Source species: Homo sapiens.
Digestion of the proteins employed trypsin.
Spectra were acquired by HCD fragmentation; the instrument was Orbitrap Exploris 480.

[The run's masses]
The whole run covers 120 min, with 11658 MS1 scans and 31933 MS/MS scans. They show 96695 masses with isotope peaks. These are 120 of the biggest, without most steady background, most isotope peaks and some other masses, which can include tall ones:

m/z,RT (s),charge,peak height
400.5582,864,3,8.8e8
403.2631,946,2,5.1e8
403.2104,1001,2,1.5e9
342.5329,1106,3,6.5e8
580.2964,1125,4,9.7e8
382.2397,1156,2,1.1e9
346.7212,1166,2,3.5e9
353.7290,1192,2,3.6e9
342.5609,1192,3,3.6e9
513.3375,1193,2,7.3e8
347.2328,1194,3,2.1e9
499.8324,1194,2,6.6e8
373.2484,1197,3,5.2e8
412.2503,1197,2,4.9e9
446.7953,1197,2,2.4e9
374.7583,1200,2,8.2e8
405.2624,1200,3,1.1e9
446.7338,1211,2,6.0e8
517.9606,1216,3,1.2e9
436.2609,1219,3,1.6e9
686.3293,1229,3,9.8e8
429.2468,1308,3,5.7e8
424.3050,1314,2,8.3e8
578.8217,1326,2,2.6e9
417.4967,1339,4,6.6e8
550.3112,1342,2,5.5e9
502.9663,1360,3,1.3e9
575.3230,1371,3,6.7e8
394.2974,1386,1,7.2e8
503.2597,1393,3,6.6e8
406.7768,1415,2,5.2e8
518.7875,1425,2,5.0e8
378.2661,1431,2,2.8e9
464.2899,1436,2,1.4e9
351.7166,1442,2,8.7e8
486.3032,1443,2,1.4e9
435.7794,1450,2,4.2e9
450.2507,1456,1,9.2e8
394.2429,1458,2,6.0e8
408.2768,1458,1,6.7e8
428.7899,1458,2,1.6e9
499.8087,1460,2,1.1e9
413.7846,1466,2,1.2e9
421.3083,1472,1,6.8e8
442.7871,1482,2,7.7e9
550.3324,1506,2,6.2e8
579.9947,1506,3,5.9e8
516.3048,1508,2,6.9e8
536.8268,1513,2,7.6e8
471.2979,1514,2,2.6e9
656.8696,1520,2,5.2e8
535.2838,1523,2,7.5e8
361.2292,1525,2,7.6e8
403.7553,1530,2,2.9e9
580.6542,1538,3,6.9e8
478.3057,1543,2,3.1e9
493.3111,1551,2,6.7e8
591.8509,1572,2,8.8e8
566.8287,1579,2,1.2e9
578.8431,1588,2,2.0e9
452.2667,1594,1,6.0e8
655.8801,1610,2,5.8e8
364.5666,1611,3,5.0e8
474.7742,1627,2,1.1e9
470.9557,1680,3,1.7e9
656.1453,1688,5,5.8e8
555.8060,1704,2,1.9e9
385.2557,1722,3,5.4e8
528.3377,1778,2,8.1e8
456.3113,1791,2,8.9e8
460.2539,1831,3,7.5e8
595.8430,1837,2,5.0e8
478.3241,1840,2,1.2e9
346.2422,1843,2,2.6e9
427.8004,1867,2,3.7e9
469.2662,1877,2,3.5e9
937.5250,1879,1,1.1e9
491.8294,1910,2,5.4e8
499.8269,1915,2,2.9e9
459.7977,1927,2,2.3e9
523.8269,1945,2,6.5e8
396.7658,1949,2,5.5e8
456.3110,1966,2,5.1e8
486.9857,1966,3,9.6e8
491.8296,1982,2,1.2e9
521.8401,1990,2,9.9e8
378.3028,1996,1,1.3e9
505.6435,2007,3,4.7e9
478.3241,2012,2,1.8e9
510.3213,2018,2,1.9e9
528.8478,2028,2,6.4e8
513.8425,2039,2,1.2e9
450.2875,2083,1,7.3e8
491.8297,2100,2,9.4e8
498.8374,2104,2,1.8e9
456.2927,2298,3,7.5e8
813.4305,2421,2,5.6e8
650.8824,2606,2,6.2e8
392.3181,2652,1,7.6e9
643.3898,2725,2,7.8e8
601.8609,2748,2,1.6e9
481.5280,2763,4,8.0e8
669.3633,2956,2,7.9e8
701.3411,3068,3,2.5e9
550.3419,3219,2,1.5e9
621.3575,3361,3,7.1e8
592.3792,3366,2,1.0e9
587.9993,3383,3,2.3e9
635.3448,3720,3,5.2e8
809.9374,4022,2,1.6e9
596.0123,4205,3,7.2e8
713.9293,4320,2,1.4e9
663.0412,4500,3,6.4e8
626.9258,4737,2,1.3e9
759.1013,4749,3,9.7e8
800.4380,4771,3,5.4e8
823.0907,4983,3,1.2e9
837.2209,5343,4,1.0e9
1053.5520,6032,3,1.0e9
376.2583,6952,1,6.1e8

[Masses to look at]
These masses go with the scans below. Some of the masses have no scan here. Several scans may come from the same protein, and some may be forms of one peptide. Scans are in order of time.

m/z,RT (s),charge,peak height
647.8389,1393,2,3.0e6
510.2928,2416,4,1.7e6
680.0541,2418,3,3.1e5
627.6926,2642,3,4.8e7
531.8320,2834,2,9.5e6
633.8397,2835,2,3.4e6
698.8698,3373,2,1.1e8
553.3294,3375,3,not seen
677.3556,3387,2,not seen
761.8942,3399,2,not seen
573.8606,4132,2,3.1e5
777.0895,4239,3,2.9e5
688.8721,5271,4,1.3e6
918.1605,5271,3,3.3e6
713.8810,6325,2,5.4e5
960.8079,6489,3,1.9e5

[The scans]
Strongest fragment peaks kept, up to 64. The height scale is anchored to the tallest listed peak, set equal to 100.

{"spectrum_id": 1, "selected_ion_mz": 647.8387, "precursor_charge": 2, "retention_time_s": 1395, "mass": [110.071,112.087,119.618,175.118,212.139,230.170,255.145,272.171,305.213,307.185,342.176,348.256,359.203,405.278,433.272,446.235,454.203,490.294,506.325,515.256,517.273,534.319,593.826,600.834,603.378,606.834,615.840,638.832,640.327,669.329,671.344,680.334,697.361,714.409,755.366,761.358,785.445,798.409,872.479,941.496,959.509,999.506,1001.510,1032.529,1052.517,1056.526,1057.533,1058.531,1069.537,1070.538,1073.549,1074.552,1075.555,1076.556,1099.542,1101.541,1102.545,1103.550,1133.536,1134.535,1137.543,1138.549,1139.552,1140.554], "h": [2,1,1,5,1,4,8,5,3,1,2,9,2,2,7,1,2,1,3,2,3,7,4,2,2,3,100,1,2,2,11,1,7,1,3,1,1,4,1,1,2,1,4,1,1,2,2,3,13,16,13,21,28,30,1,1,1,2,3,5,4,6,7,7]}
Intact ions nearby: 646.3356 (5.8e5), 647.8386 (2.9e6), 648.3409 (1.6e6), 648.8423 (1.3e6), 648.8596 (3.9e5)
Peak labels:
imm R-NH3: 112.087
y1: 175.118
y2-NH3: 255.145
y2: 272.171
cleaved tag: 305.213
y3-NH3: 342.176
y3: 359.203
a1: 405.278
b1: 433.272
y4: 446.235
a2: 506.325
y5: 517.273
b2: 534.319
a3: 603.378
precursor-CH4SO++: 615.840
precursor-H2O++: 638.832
y7-CH4SO: 697.361
b4-CH4SO: 714.409
y7: 761.358
b5-CH4SO: 785.445
y8-CH4SO: 798.409
b6-CH4SO: 872.479
b7-CH4SO: 959.509
b8-H2O: 1102.545
Rank 1: [TMTpro]-QTPM[Oxidation]ASSPR (likely); or [TMTpro]-QTP[Oxidation]MASSPR (unlikely)
Too few site-determining ions to place the modification firmly.
Source protein: Heterochromatin protein 1-binding protein 3 (HP1BP3, Q5SSJ5)

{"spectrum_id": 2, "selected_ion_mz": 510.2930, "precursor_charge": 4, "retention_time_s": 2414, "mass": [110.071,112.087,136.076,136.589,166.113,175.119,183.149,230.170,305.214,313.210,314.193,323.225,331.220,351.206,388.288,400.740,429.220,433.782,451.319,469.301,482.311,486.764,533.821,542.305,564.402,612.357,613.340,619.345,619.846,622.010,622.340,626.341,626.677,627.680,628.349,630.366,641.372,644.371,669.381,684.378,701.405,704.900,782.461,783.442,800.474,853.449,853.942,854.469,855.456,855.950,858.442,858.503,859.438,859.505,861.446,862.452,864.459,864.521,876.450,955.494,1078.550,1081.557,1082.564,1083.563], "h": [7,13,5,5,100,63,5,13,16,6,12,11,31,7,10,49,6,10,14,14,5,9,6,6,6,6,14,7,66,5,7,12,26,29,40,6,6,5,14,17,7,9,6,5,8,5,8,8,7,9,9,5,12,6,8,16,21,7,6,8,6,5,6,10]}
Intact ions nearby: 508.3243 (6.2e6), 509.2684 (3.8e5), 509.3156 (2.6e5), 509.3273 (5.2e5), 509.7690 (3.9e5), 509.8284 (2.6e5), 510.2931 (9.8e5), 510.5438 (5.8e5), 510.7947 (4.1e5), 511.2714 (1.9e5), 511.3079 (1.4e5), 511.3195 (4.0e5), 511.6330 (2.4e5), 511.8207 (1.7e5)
Peak labels:
imm R-NH3: 112.087
y2++: 166.113
y1: 175.119
cleaved tag: 305.214
y2-H2O: 313.210
y2-NH3: 314.193
y2: 331.220
y6++: 351.206
y7++: 400.740
y3-NH3: 429.220
b2++: 433.782
b3++: 469.301
y9++: 486.764
b4++: 533.821
y4-NH3: 542.305
y5-NH3: 613.340
b6++: 619.846
y5: 630.366
b7++: 669.381
y6-NH3: 684.378
y6: 701.405
b8++: 704.900
y7-NH3: 783.442
y7: 800.474
b11++: 854.469
y9-NH3: 955.494
Rank 1: [TMTpro]-EK[TMTpro]AEGDVAALN[Deamidated]RR (confident)
Source protein: Tropomyosin alpha-4 chain (TPM4, P67936)

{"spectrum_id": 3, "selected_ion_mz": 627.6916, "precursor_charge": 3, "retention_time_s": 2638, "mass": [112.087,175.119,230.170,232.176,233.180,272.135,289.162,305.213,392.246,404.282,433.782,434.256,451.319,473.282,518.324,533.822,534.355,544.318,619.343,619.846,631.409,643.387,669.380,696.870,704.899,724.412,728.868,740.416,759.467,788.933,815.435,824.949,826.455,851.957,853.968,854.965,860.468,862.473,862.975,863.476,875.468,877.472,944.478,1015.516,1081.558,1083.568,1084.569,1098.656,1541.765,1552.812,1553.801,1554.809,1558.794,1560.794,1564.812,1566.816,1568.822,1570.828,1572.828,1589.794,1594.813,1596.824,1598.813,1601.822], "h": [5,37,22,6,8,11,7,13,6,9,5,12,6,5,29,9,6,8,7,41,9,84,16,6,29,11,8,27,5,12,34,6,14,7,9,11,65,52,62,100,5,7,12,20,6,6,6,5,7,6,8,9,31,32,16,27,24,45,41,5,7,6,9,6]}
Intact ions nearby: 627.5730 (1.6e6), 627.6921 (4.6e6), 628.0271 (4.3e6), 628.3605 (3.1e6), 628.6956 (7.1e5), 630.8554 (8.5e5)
Against scan 2, the neutral mass is about 157.09 Da lighter. Recurring here: scan 2's b2++, b4++, b6++, b7++, b8++ and y1. Shifted by that mass: that scan's y5 to 473.282 (y4 here), y6 to 544.318 (y5 here), y7 to 643.387 (y6 here).
Peak labels:
imm R-NH3: 112.087
y1: 175.119
y2-NH3: 272.135
y2: 289.162
cleaved tag: 305.213
b2++: 433.782
b1: 434.256
y4: 473.282
b4++: 533.822
y5: 544.318
b6++: 619.846
y6: 643.387
b7++: 669.380
b8++: 704.899
y11++: 724.412
b9++: 740.416
y8: 815.435
y9: 944.478
y10: 1015.516
Rank 1: [TMTpro]-EK[TMTpro]AEGDVAALNR (confident)
Source protein: Tropomyosin alpha-4 chain (TPM4, P67936)

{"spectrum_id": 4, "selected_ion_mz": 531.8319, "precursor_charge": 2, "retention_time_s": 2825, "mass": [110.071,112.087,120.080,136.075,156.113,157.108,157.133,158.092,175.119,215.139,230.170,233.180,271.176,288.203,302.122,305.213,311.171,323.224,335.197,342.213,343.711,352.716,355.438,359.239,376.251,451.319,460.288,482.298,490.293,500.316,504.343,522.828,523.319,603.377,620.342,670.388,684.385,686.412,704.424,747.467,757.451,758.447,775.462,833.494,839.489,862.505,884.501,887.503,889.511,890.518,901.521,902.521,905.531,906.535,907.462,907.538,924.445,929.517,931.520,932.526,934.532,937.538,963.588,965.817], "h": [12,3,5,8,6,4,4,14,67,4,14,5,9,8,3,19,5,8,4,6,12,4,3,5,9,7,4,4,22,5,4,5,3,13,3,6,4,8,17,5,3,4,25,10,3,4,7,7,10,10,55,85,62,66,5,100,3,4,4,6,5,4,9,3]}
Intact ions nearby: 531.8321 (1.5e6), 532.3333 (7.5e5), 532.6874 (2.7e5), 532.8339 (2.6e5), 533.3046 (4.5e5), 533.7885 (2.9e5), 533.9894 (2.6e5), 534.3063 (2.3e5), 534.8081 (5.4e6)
Peak labels:
imm R-NH3: 112.087
y1-H2O: 157.108
y1-NH3: 158.092
y1: 175.119
y2-NH3: 271.176
y2: 288.203
cleaved tag: 305.213
y3-NH3: 342.213
y3: 359.239
b1: 376.251
y4: 460.288
b2: 490.293
precursor-H2O++: 522.828
precursor-NH3++: 523.319
b3: 603.377
y6-NH3: 670.388
b4-H2O: 686.412
b4: 704.424
a5: 747.467
b5-H2O: 757.451
b5: 775.462
Rank 1: [TMTpro]-ANITAIR (probable)
Source protein: T-complex protein 1 subunit gamma (CCT3, P49368) (or a close relative)

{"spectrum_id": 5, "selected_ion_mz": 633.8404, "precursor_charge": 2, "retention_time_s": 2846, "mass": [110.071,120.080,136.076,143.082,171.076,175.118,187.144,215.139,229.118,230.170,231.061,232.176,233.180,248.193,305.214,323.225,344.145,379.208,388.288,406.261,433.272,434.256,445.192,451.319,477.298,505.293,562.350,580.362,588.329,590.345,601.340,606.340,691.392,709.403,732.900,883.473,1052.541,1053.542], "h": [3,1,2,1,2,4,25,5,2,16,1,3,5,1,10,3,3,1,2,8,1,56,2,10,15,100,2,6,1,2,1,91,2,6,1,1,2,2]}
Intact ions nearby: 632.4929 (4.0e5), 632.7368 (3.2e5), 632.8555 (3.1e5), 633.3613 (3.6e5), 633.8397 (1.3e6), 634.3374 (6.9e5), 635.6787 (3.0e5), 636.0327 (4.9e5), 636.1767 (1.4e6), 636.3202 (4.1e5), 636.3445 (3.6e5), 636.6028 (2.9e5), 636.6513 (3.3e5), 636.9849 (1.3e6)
Peak labels:
a2: 187.144
b2: 215.139
cleaved tag: 305.214
b4: 445.192
y1: 451.319
y2-H2O: 562.350
y2: 580.362
y3-H2O: 691.392
y3: 709.403
y6: 1052.541
y6 13C: 1053.542
Rank 1: TIDDLEEK[TMTpro] (probable)
Source protein: Tropomyosin alpha-4 chain (TPM4, P67936)

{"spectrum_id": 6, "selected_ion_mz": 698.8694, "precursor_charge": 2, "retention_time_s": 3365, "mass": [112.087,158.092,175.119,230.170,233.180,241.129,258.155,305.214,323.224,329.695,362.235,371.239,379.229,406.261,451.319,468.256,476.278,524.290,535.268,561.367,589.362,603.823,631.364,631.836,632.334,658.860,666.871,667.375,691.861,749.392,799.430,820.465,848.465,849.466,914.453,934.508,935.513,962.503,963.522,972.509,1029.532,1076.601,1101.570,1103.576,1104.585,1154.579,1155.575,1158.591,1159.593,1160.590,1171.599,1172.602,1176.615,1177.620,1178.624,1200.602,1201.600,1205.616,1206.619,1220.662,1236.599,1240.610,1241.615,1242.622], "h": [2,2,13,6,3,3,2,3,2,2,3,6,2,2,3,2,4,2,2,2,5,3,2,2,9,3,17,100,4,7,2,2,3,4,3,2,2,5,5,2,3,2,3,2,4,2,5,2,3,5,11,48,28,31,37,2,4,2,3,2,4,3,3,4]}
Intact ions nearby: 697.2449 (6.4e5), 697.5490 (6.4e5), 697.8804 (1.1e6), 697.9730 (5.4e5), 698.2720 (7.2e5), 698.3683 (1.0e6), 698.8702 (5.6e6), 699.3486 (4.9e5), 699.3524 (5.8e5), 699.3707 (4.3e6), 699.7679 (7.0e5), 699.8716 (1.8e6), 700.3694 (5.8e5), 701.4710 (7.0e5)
Peak labels:
imm R-NH3: 112.087
y1-NH3: 158.092
y1: 175.119
y2-CH4SO: 258.155
cleaved tag: 305.214
b1: 362.235
y3-CH4SO: 371.239
b2: 476.278
a3: 561.367
b3: 589.362
precursor-CH4SO++: 666.871
b4: 749.392
a5: 820.465
b5: 848.465
a6: 934.508
a6 13C: 935.513
b6: 962.503
Rank 1: [TMTpro]-GNLC[Carbamidomethyl]VNLM[Oxidation]R (probable)
Source protein: Complement C1q subcomponent subunit B (C1QB, P02746)

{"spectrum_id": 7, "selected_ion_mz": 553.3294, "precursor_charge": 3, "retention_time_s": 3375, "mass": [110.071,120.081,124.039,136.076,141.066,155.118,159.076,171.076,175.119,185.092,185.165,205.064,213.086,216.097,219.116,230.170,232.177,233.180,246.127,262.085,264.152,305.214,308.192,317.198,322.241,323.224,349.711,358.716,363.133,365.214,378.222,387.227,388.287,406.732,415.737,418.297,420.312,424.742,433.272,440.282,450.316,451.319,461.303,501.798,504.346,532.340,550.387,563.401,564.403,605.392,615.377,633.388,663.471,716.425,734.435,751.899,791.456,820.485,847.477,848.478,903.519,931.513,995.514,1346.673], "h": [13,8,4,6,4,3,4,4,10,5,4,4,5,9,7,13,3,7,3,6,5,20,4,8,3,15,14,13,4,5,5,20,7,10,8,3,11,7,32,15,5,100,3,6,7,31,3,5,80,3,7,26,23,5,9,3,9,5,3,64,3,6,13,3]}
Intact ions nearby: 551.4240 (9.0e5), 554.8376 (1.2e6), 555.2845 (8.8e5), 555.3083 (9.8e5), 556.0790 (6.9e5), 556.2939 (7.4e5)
Peak labels:
internal TG-H2O: 141.066
internal TG: 159.076
internal GM[Oxidation]: 205.064
internal TGG: 216.097
internal GGM[Oxidation]: 262.085
cleaved tag: 305.214
internal TGGM[Oxidation]: 363.133
b1: 433.272
y1: 451.319
a2: 504.346
b2: 532.340
y2: 564.403
a3: 605.392
b3-H2O: 615.377
b3: 633.388
y3: 663.471
b4-H2O: 716.425
b4: 734.435
b5: 791.456
a6: 820.485
b6: 848.478
b7-CH4SO: 931.513
b7: 995.514
Rank 1: [TMTpro]-QVTTGGM[Oxidation]VLK[TMTpro] (confident)
Source protein: Complement C1q subcomponent subunit B (C1QB, P02746)

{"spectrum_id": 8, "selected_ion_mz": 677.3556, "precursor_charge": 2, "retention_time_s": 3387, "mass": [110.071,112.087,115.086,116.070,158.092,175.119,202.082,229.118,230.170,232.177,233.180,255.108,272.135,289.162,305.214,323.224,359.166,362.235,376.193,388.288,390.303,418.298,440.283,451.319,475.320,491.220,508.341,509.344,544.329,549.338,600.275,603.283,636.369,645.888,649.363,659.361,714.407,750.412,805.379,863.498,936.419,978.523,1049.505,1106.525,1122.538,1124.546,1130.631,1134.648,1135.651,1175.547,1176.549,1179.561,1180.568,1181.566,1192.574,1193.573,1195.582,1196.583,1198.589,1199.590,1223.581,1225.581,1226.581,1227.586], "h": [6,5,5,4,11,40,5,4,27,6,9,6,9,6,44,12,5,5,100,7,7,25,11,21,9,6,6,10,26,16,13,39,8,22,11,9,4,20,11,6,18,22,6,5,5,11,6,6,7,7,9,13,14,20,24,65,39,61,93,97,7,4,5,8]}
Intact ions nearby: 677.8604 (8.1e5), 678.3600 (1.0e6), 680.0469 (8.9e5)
Peak labels:
imm R-NH3: 112.087
y1-NH3: 158.092
y1: 175.119
y2-NH3: 272.135
y2: 289.162
cleaved tag: 305.214
y3-NH3: 359.166
y3: 376.193
a1: 390.303
b1: 418.298
y4: 491.220
b2: 549.338
b3: 636.369
b4: 750.412
y7: 805.379
b5: 863.498
y8: 936.419
b6: 978.523
Rank 1: [TMTpro]-LMSNLDSNR (confident)
Source protein: Protein S100-A4 (S100A4, P26447)

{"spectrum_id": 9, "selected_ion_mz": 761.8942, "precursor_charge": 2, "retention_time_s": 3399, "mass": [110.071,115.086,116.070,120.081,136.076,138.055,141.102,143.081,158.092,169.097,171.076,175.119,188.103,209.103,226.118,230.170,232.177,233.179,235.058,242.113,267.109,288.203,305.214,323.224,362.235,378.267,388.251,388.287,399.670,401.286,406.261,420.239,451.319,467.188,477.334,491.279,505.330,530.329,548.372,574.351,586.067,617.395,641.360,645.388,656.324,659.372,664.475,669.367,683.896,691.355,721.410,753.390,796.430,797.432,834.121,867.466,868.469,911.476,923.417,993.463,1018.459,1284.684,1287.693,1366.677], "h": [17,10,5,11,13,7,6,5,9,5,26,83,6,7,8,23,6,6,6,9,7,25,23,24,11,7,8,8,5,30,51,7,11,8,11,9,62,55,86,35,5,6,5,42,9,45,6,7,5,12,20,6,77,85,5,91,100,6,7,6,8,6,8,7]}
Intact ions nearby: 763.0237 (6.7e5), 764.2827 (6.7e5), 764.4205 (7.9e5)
Peak labels:
imm H: 110.071
y1-NH3: 158.092
y1: 175.119
internal AH: 209.103
internal HE: 267.109
y2: 288.203
cleaved tag: 305.214
a1: 378.267
y3: 401.286
b1: 406.261
internal AHEE: 467.188
a2: 477.334
b2: 505.330
y4: 530.329
y5-H2O: 641.360
b3: 656.324
y5: 659.372
y6: 796.430
y7: 867.466
y7 13C: 868.469
b6: 993.463
y8: 1018.459
Rank 1: [TMTpro]-TVC[Trioxidation]AHEELLR (probable)
Source protein: Microfibrillar-associated protein 2 (MFAP2, P55001)

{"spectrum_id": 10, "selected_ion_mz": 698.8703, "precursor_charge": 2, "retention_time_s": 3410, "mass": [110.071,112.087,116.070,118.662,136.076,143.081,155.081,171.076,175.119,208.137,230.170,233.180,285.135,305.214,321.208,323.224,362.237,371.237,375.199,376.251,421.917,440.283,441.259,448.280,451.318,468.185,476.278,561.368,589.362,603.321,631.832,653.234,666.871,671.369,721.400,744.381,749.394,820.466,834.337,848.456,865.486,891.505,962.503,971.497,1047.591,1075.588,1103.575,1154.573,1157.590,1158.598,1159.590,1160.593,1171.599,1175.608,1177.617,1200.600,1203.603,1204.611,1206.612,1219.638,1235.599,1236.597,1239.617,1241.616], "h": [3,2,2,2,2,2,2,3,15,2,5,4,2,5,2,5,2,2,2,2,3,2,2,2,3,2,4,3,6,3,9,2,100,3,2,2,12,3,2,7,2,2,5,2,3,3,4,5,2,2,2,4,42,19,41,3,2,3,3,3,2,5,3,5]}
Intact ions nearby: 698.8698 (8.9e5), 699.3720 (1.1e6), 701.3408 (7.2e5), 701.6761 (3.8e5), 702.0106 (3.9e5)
Same precursor as scan 6. The peaks in common include that scan's b1, b2, b3, b4, b5, b6 and y1.
Peak labels:
imm R-NH3: 112.087
y1: 175.119
cleaved tag: 305.214
b1: 362.237
y3-CH4SO: 371.237
a2: 448.280
b2: 476.278
a3: 561.368
b3: 589.362
precursor-CH4SO++: 666.871
a4: 721.400
y6-CH4SO: 744.381
b4: 749.394
a5: 820.466
b5: 848.456
b6: 962.503
a7: 1047.591
b7: 1075.588
b8-H2O: 1204.611
Rank 1: [TMTpro]-GNLC[Carbamidomethyl]VNLM[Oxidation]R (confident)
Source protein: Complement C1q subcomponent subunit B (C1QB, P02746)

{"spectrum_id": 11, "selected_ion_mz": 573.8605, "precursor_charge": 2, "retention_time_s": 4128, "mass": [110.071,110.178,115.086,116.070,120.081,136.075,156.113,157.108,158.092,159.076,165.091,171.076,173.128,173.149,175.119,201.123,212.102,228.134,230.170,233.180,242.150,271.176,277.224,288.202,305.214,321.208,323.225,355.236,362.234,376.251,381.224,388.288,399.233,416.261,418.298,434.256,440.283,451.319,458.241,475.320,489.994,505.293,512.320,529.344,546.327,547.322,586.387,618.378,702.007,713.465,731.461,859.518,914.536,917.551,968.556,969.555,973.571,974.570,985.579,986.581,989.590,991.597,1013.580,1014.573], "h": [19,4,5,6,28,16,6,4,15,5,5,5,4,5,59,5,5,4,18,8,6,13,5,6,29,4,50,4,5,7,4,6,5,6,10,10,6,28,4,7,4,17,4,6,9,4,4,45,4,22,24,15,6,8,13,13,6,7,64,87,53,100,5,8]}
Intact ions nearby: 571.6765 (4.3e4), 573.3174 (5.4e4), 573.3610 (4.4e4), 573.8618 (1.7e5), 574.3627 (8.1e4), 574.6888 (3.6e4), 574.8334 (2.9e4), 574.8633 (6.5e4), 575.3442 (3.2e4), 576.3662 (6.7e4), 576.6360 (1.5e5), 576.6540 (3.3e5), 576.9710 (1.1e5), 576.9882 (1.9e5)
Peak labels:
y1-H2O: 157.108
y1-NH3: 158.092
y1: 175.119
y2-NH3: 271.176
y2: 288.202
cleaved tag: 305.214
internal LIQ: 355.236
y3-NH3: 399.233
y3: 416.261
b1: 434.256
b2: 505.293
y4-NH3: 512.320
y4: 529.344
b3: 618.378
y6: 713.465
b4: 731.461
b5: 859.518
Rank 1: [TMTpro]-EALIQLR (confident)
Source protein: Zinc finger protein with KRAB and SCAN domains 8 (ZKSCAN8, Q15776) (or a close relative)

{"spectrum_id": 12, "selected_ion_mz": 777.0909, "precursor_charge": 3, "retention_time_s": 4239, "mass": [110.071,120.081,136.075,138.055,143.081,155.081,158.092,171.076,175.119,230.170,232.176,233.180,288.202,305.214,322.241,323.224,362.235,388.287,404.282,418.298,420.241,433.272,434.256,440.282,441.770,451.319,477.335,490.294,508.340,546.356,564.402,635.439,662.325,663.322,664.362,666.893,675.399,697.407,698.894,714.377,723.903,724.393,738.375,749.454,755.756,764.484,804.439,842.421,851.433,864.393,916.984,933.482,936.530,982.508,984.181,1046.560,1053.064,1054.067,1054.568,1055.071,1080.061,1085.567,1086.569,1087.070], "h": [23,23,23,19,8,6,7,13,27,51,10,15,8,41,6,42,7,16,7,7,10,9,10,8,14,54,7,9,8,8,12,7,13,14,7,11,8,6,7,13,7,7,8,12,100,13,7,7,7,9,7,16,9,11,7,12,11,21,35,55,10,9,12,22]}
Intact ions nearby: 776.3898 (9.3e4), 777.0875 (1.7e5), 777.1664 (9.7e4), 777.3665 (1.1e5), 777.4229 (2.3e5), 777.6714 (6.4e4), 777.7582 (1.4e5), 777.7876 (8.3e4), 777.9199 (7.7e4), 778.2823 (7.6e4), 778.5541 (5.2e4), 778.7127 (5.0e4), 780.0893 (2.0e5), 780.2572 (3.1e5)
Peak labels:
cleaved tag: 305.214
b1: 433.272
y1: 451.319
b2: 546.356
y2: 564.402
y3: 635.439
y9-CH4SO++: 666.893
b3: 675.399
y9++: 698.894
precursor-CH4SO+++: 755.756
y4: 764.484
b4: 804.439
b5: 933.482
b6: 1046.560
Rank 1: [TMTpro]-QLEEELRTM[Oxidation]DQ[Deamidated]ALK[TMTpro] (confident)
Source protein: Isoform 2 of Tropomyosin beta chain (TPM2, P07951-2) (or a close relative)

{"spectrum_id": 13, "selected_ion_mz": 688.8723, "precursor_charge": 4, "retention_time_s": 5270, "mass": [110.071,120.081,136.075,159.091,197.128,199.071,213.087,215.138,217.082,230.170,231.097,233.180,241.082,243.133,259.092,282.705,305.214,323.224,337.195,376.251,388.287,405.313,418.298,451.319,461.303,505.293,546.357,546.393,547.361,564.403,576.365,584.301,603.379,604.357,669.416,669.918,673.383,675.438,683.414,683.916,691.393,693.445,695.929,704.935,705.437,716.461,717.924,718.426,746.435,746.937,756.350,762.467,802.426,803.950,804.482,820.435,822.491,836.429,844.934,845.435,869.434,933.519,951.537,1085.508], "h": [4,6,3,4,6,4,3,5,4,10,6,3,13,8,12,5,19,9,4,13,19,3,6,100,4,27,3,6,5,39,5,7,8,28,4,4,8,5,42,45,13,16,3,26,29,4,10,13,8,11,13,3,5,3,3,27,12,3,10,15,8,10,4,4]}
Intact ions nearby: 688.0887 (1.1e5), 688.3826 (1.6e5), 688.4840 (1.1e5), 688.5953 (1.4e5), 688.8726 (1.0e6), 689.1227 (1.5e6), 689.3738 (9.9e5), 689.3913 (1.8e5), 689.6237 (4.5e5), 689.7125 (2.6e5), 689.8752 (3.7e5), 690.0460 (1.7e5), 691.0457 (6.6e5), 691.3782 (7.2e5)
Peak labels:
internal SE-H2O: 199.071
internal EL-CO: 215.138
internal SE: 217.082
internal EE-CO: 231.097
internal EE-H2O: 241.082
internal EL: 243.133
internal EE: 259.092
y2++: 282.705
cleaved tag: 305.214
b1: 376.251
y1: 451.319
b2: 505.293
y2-H2O: 546.393
y2: 564.403
a3: 576.365
internal K[TMTpro]C[Trioxidation]: 584.301
b3: 604.357
b4-H2O: 673.383
y3-H2O: 675.438
b7++: 683.414
b7++ 13C: 683.916
b4: 691.393
y3: 693.445
internal K[TMTpro]C[Trioxidation]GD: 756.350
internal SELK[TMTpro]: 762.467
b5-H2O: 802.426
y4-H2O: 804.482
b5: 820.435
y4: 822.491
b10-NH3++: 836.429
b10++: 844.934
b10++ 13C: 845.435
b6: 933.519
y5: 951.537
Rank 1: [TMTpro]-AEVSELK[TMTpro]C[Trioxidation]GDLEEELK[TMTpro] (probable)
Source protein: Tropomyosin alpha-4 chain (TPM4, P67936)

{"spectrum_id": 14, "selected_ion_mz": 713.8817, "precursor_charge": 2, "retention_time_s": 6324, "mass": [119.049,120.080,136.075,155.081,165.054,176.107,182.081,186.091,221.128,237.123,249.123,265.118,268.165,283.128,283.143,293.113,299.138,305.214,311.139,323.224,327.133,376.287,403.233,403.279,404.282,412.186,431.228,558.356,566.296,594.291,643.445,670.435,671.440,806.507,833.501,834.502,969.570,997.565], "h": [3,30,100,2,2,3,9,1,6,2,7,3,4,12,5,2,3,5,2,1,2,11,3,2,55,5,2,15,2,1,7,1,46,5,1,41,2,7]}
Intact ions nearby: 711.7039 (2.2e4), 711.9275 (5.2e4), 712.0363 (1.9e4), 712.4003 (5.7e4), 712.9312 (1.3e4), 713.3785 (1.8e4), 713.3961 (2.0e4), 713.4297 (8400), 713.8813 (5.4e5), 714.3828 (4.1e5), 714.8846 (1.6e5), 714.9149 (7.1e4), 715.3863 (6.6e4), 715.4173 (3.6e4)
Peak labels:
imm F: 120.080
imm Y: 136.075
internal PG: 155.081
y1: 182.081
internal FT-CO: 221.128
internal FT: 249.123
y2-H2O: 265.118
internal PGL: 268.165
y2: 283.128
internal YF-CO: 283.143
internal YY-CO: 299.138
cleaved tag: 305.214
internal YF: 311.139
internal YY: 327.133
a1: 376.287
b1: 404.282
y3-H2O: 412.186
internal PGLY: 431.228
b3: 558.356
internal PGLYY: 594.291
a4: 643.445
b4: 671.440
a5: 806.507
b5: 834.502
a6: 969.570
b6: 997.565
Rank 1: [TMTpro]-VPGLYYFTY (confident)
Source protein: Complement C1q subcomponent subunit B (C1QB, P02746) (or a close relative)

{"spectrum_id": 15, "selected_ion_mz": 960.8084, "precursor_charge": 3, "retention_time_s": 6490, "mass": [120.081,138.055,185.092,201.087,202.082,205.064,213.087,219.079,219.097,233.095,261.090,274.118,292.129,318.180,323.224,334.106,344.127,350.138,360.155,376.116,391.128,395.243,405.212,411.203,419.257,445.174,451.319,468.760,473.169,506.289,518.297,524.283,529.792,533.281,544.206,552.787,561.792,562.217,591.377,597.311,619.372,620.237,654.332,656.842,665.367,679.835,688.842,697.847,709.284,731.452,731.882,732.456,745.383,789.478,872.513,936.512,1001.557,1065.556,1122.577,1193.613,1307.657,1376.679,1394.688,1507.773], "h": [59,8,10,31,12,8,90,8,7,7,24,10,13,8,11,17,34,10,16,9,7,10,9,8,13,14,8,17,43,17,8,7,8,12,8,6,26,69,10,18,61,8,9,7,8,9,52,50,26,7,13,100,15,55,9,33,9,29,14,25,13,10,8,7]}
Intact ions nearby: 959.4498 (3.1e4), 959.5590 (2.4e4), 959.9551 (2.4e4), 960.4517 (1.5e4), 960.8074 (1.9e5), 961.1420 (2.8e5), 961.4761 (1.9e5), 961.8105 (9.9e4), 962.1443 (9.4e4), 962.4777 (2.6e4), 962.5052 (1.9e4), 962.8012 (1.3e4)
Peak labels:
imm F: 120.081
internal PD-CO: 185.092
y2-H2O: 201.087
internal NS: 202.082
internal GM[Oxidation]: 205.064
internal PD: 213.087
y2: 219.097
internal ME-CO: 233.095
internal ME: 261.090
internal FSG-H2O: 274.118
internal FSG: 292.129
internal GFL: 318.180
internal GM[Oxidation]E: 334.106
internal PDM: 344.127
y3: 350.138
internal FPD: 360.155
internal DME: 376.116
internal GM[Oxidation]EG: 391.128
internal IFSG: 405.212
b1: 419.257
internal PDME: 473.169
b2: 506.289
y5-H2O: 544.206
y5: 562.217
a3: 591.377
b3: 619.372
y6: 709.284
b4: 732.456
b5: 789.478
b6-CH4SO: 872.513
b6: 936.512
b7-CH4SO: 1001.557
b7: 1065.556
b8: 1122.577
b9: 1193.613
b10: 1307.657
b11-H2O: 1376.679
b11: 1394.688
b12: 1507.773
Rank 1: [TMTpro]-NSLLGM[Oxidation]EGANSIFSGFLLFPDMEA (confident)
Source protein: Complement C1q subcomponent subunit B (C1QB, P02746)

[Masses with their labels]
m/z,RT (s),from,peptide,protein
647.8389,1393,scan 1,[TMTpro]-QTPM[Oxidation]ASSPR (site uncertain),HP1BP3
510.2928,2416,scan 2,[TMTpro]-EK[TMTpro]AEGDVAALN[Deamidated]RR,TPM4
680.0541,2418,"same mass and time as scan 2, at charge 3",[TMTpro]-EK[TMTpro]AEGDVAALN[Deamidated]RR,TPM4
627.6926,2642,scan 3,[TMTpro]-EK[TMTpro]AEGDVAALNR,TPM4
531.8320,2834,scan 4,[TMTpro]-ANITAIR,CCT3 (or a close relative)
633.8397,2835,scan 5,TIDDLEEK[TMTpro],TPM4
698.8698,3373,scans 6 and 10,[TMTpro]-GNLC[Carbamidomethyl]VNLM[Oxidation]R,C1QB
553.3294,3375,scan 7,[TMTpro]-QVTTGGM[Oxidation]VLK[TMTpro],C1QB
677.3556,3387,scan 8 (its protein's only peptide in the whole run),[TMTpro]-LMSNLDSNR,S100A4 (rests on one peptide)
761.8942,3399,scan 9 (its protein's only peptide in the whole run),[TMTpro]-TVC[Trioxidation]AHEELLR,MFAP2 (rests on one peptide)
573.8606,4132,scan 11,[TMTpro]-EALIQLR,ZKSCAN8 (or a close relative)
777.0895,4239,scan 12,[TMTpro]-QLEEELRTM[Oxidation]DQ[Deamidated]ALK[TMTpro],TPM2 (or a close relative)
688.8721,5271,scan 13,[TMTpro]-AEVSELK[TMTpro]C[Trioxidation]GDLEEELK[TMTpro],TPM4
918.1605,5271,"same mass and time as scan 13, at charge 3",[TMTpro]-AEVSELK[TMTpro]C[Trioxidation]GDLEEELK[TMTpro],TPM4
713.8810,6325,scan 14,[TMTpro]-VPGLYYFTY,C1QB (or a close relative)
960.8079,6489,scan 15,[TMTpro]-NSLLGM[Oxidation]EGANSIFSGFLLFPDMEA,C1QB

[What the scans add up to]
- Scans 2, 3, 5 and 13: 4 peptides of Tropomyosin alpha-4 chain (TPM4, P67936). These scans cover residues 43-55, 147-162 and 216-223 of its 248 residues.
- Scans 6, 7, 10, 14 and 15: 4 peptides of Complement C1q subcomponent subunit B (C1QB, P02746). These scans cover residues 164-172, 178-186, 206-215 and 230-253 of its 253 residues. 1 of the peptides could also come from a close relative.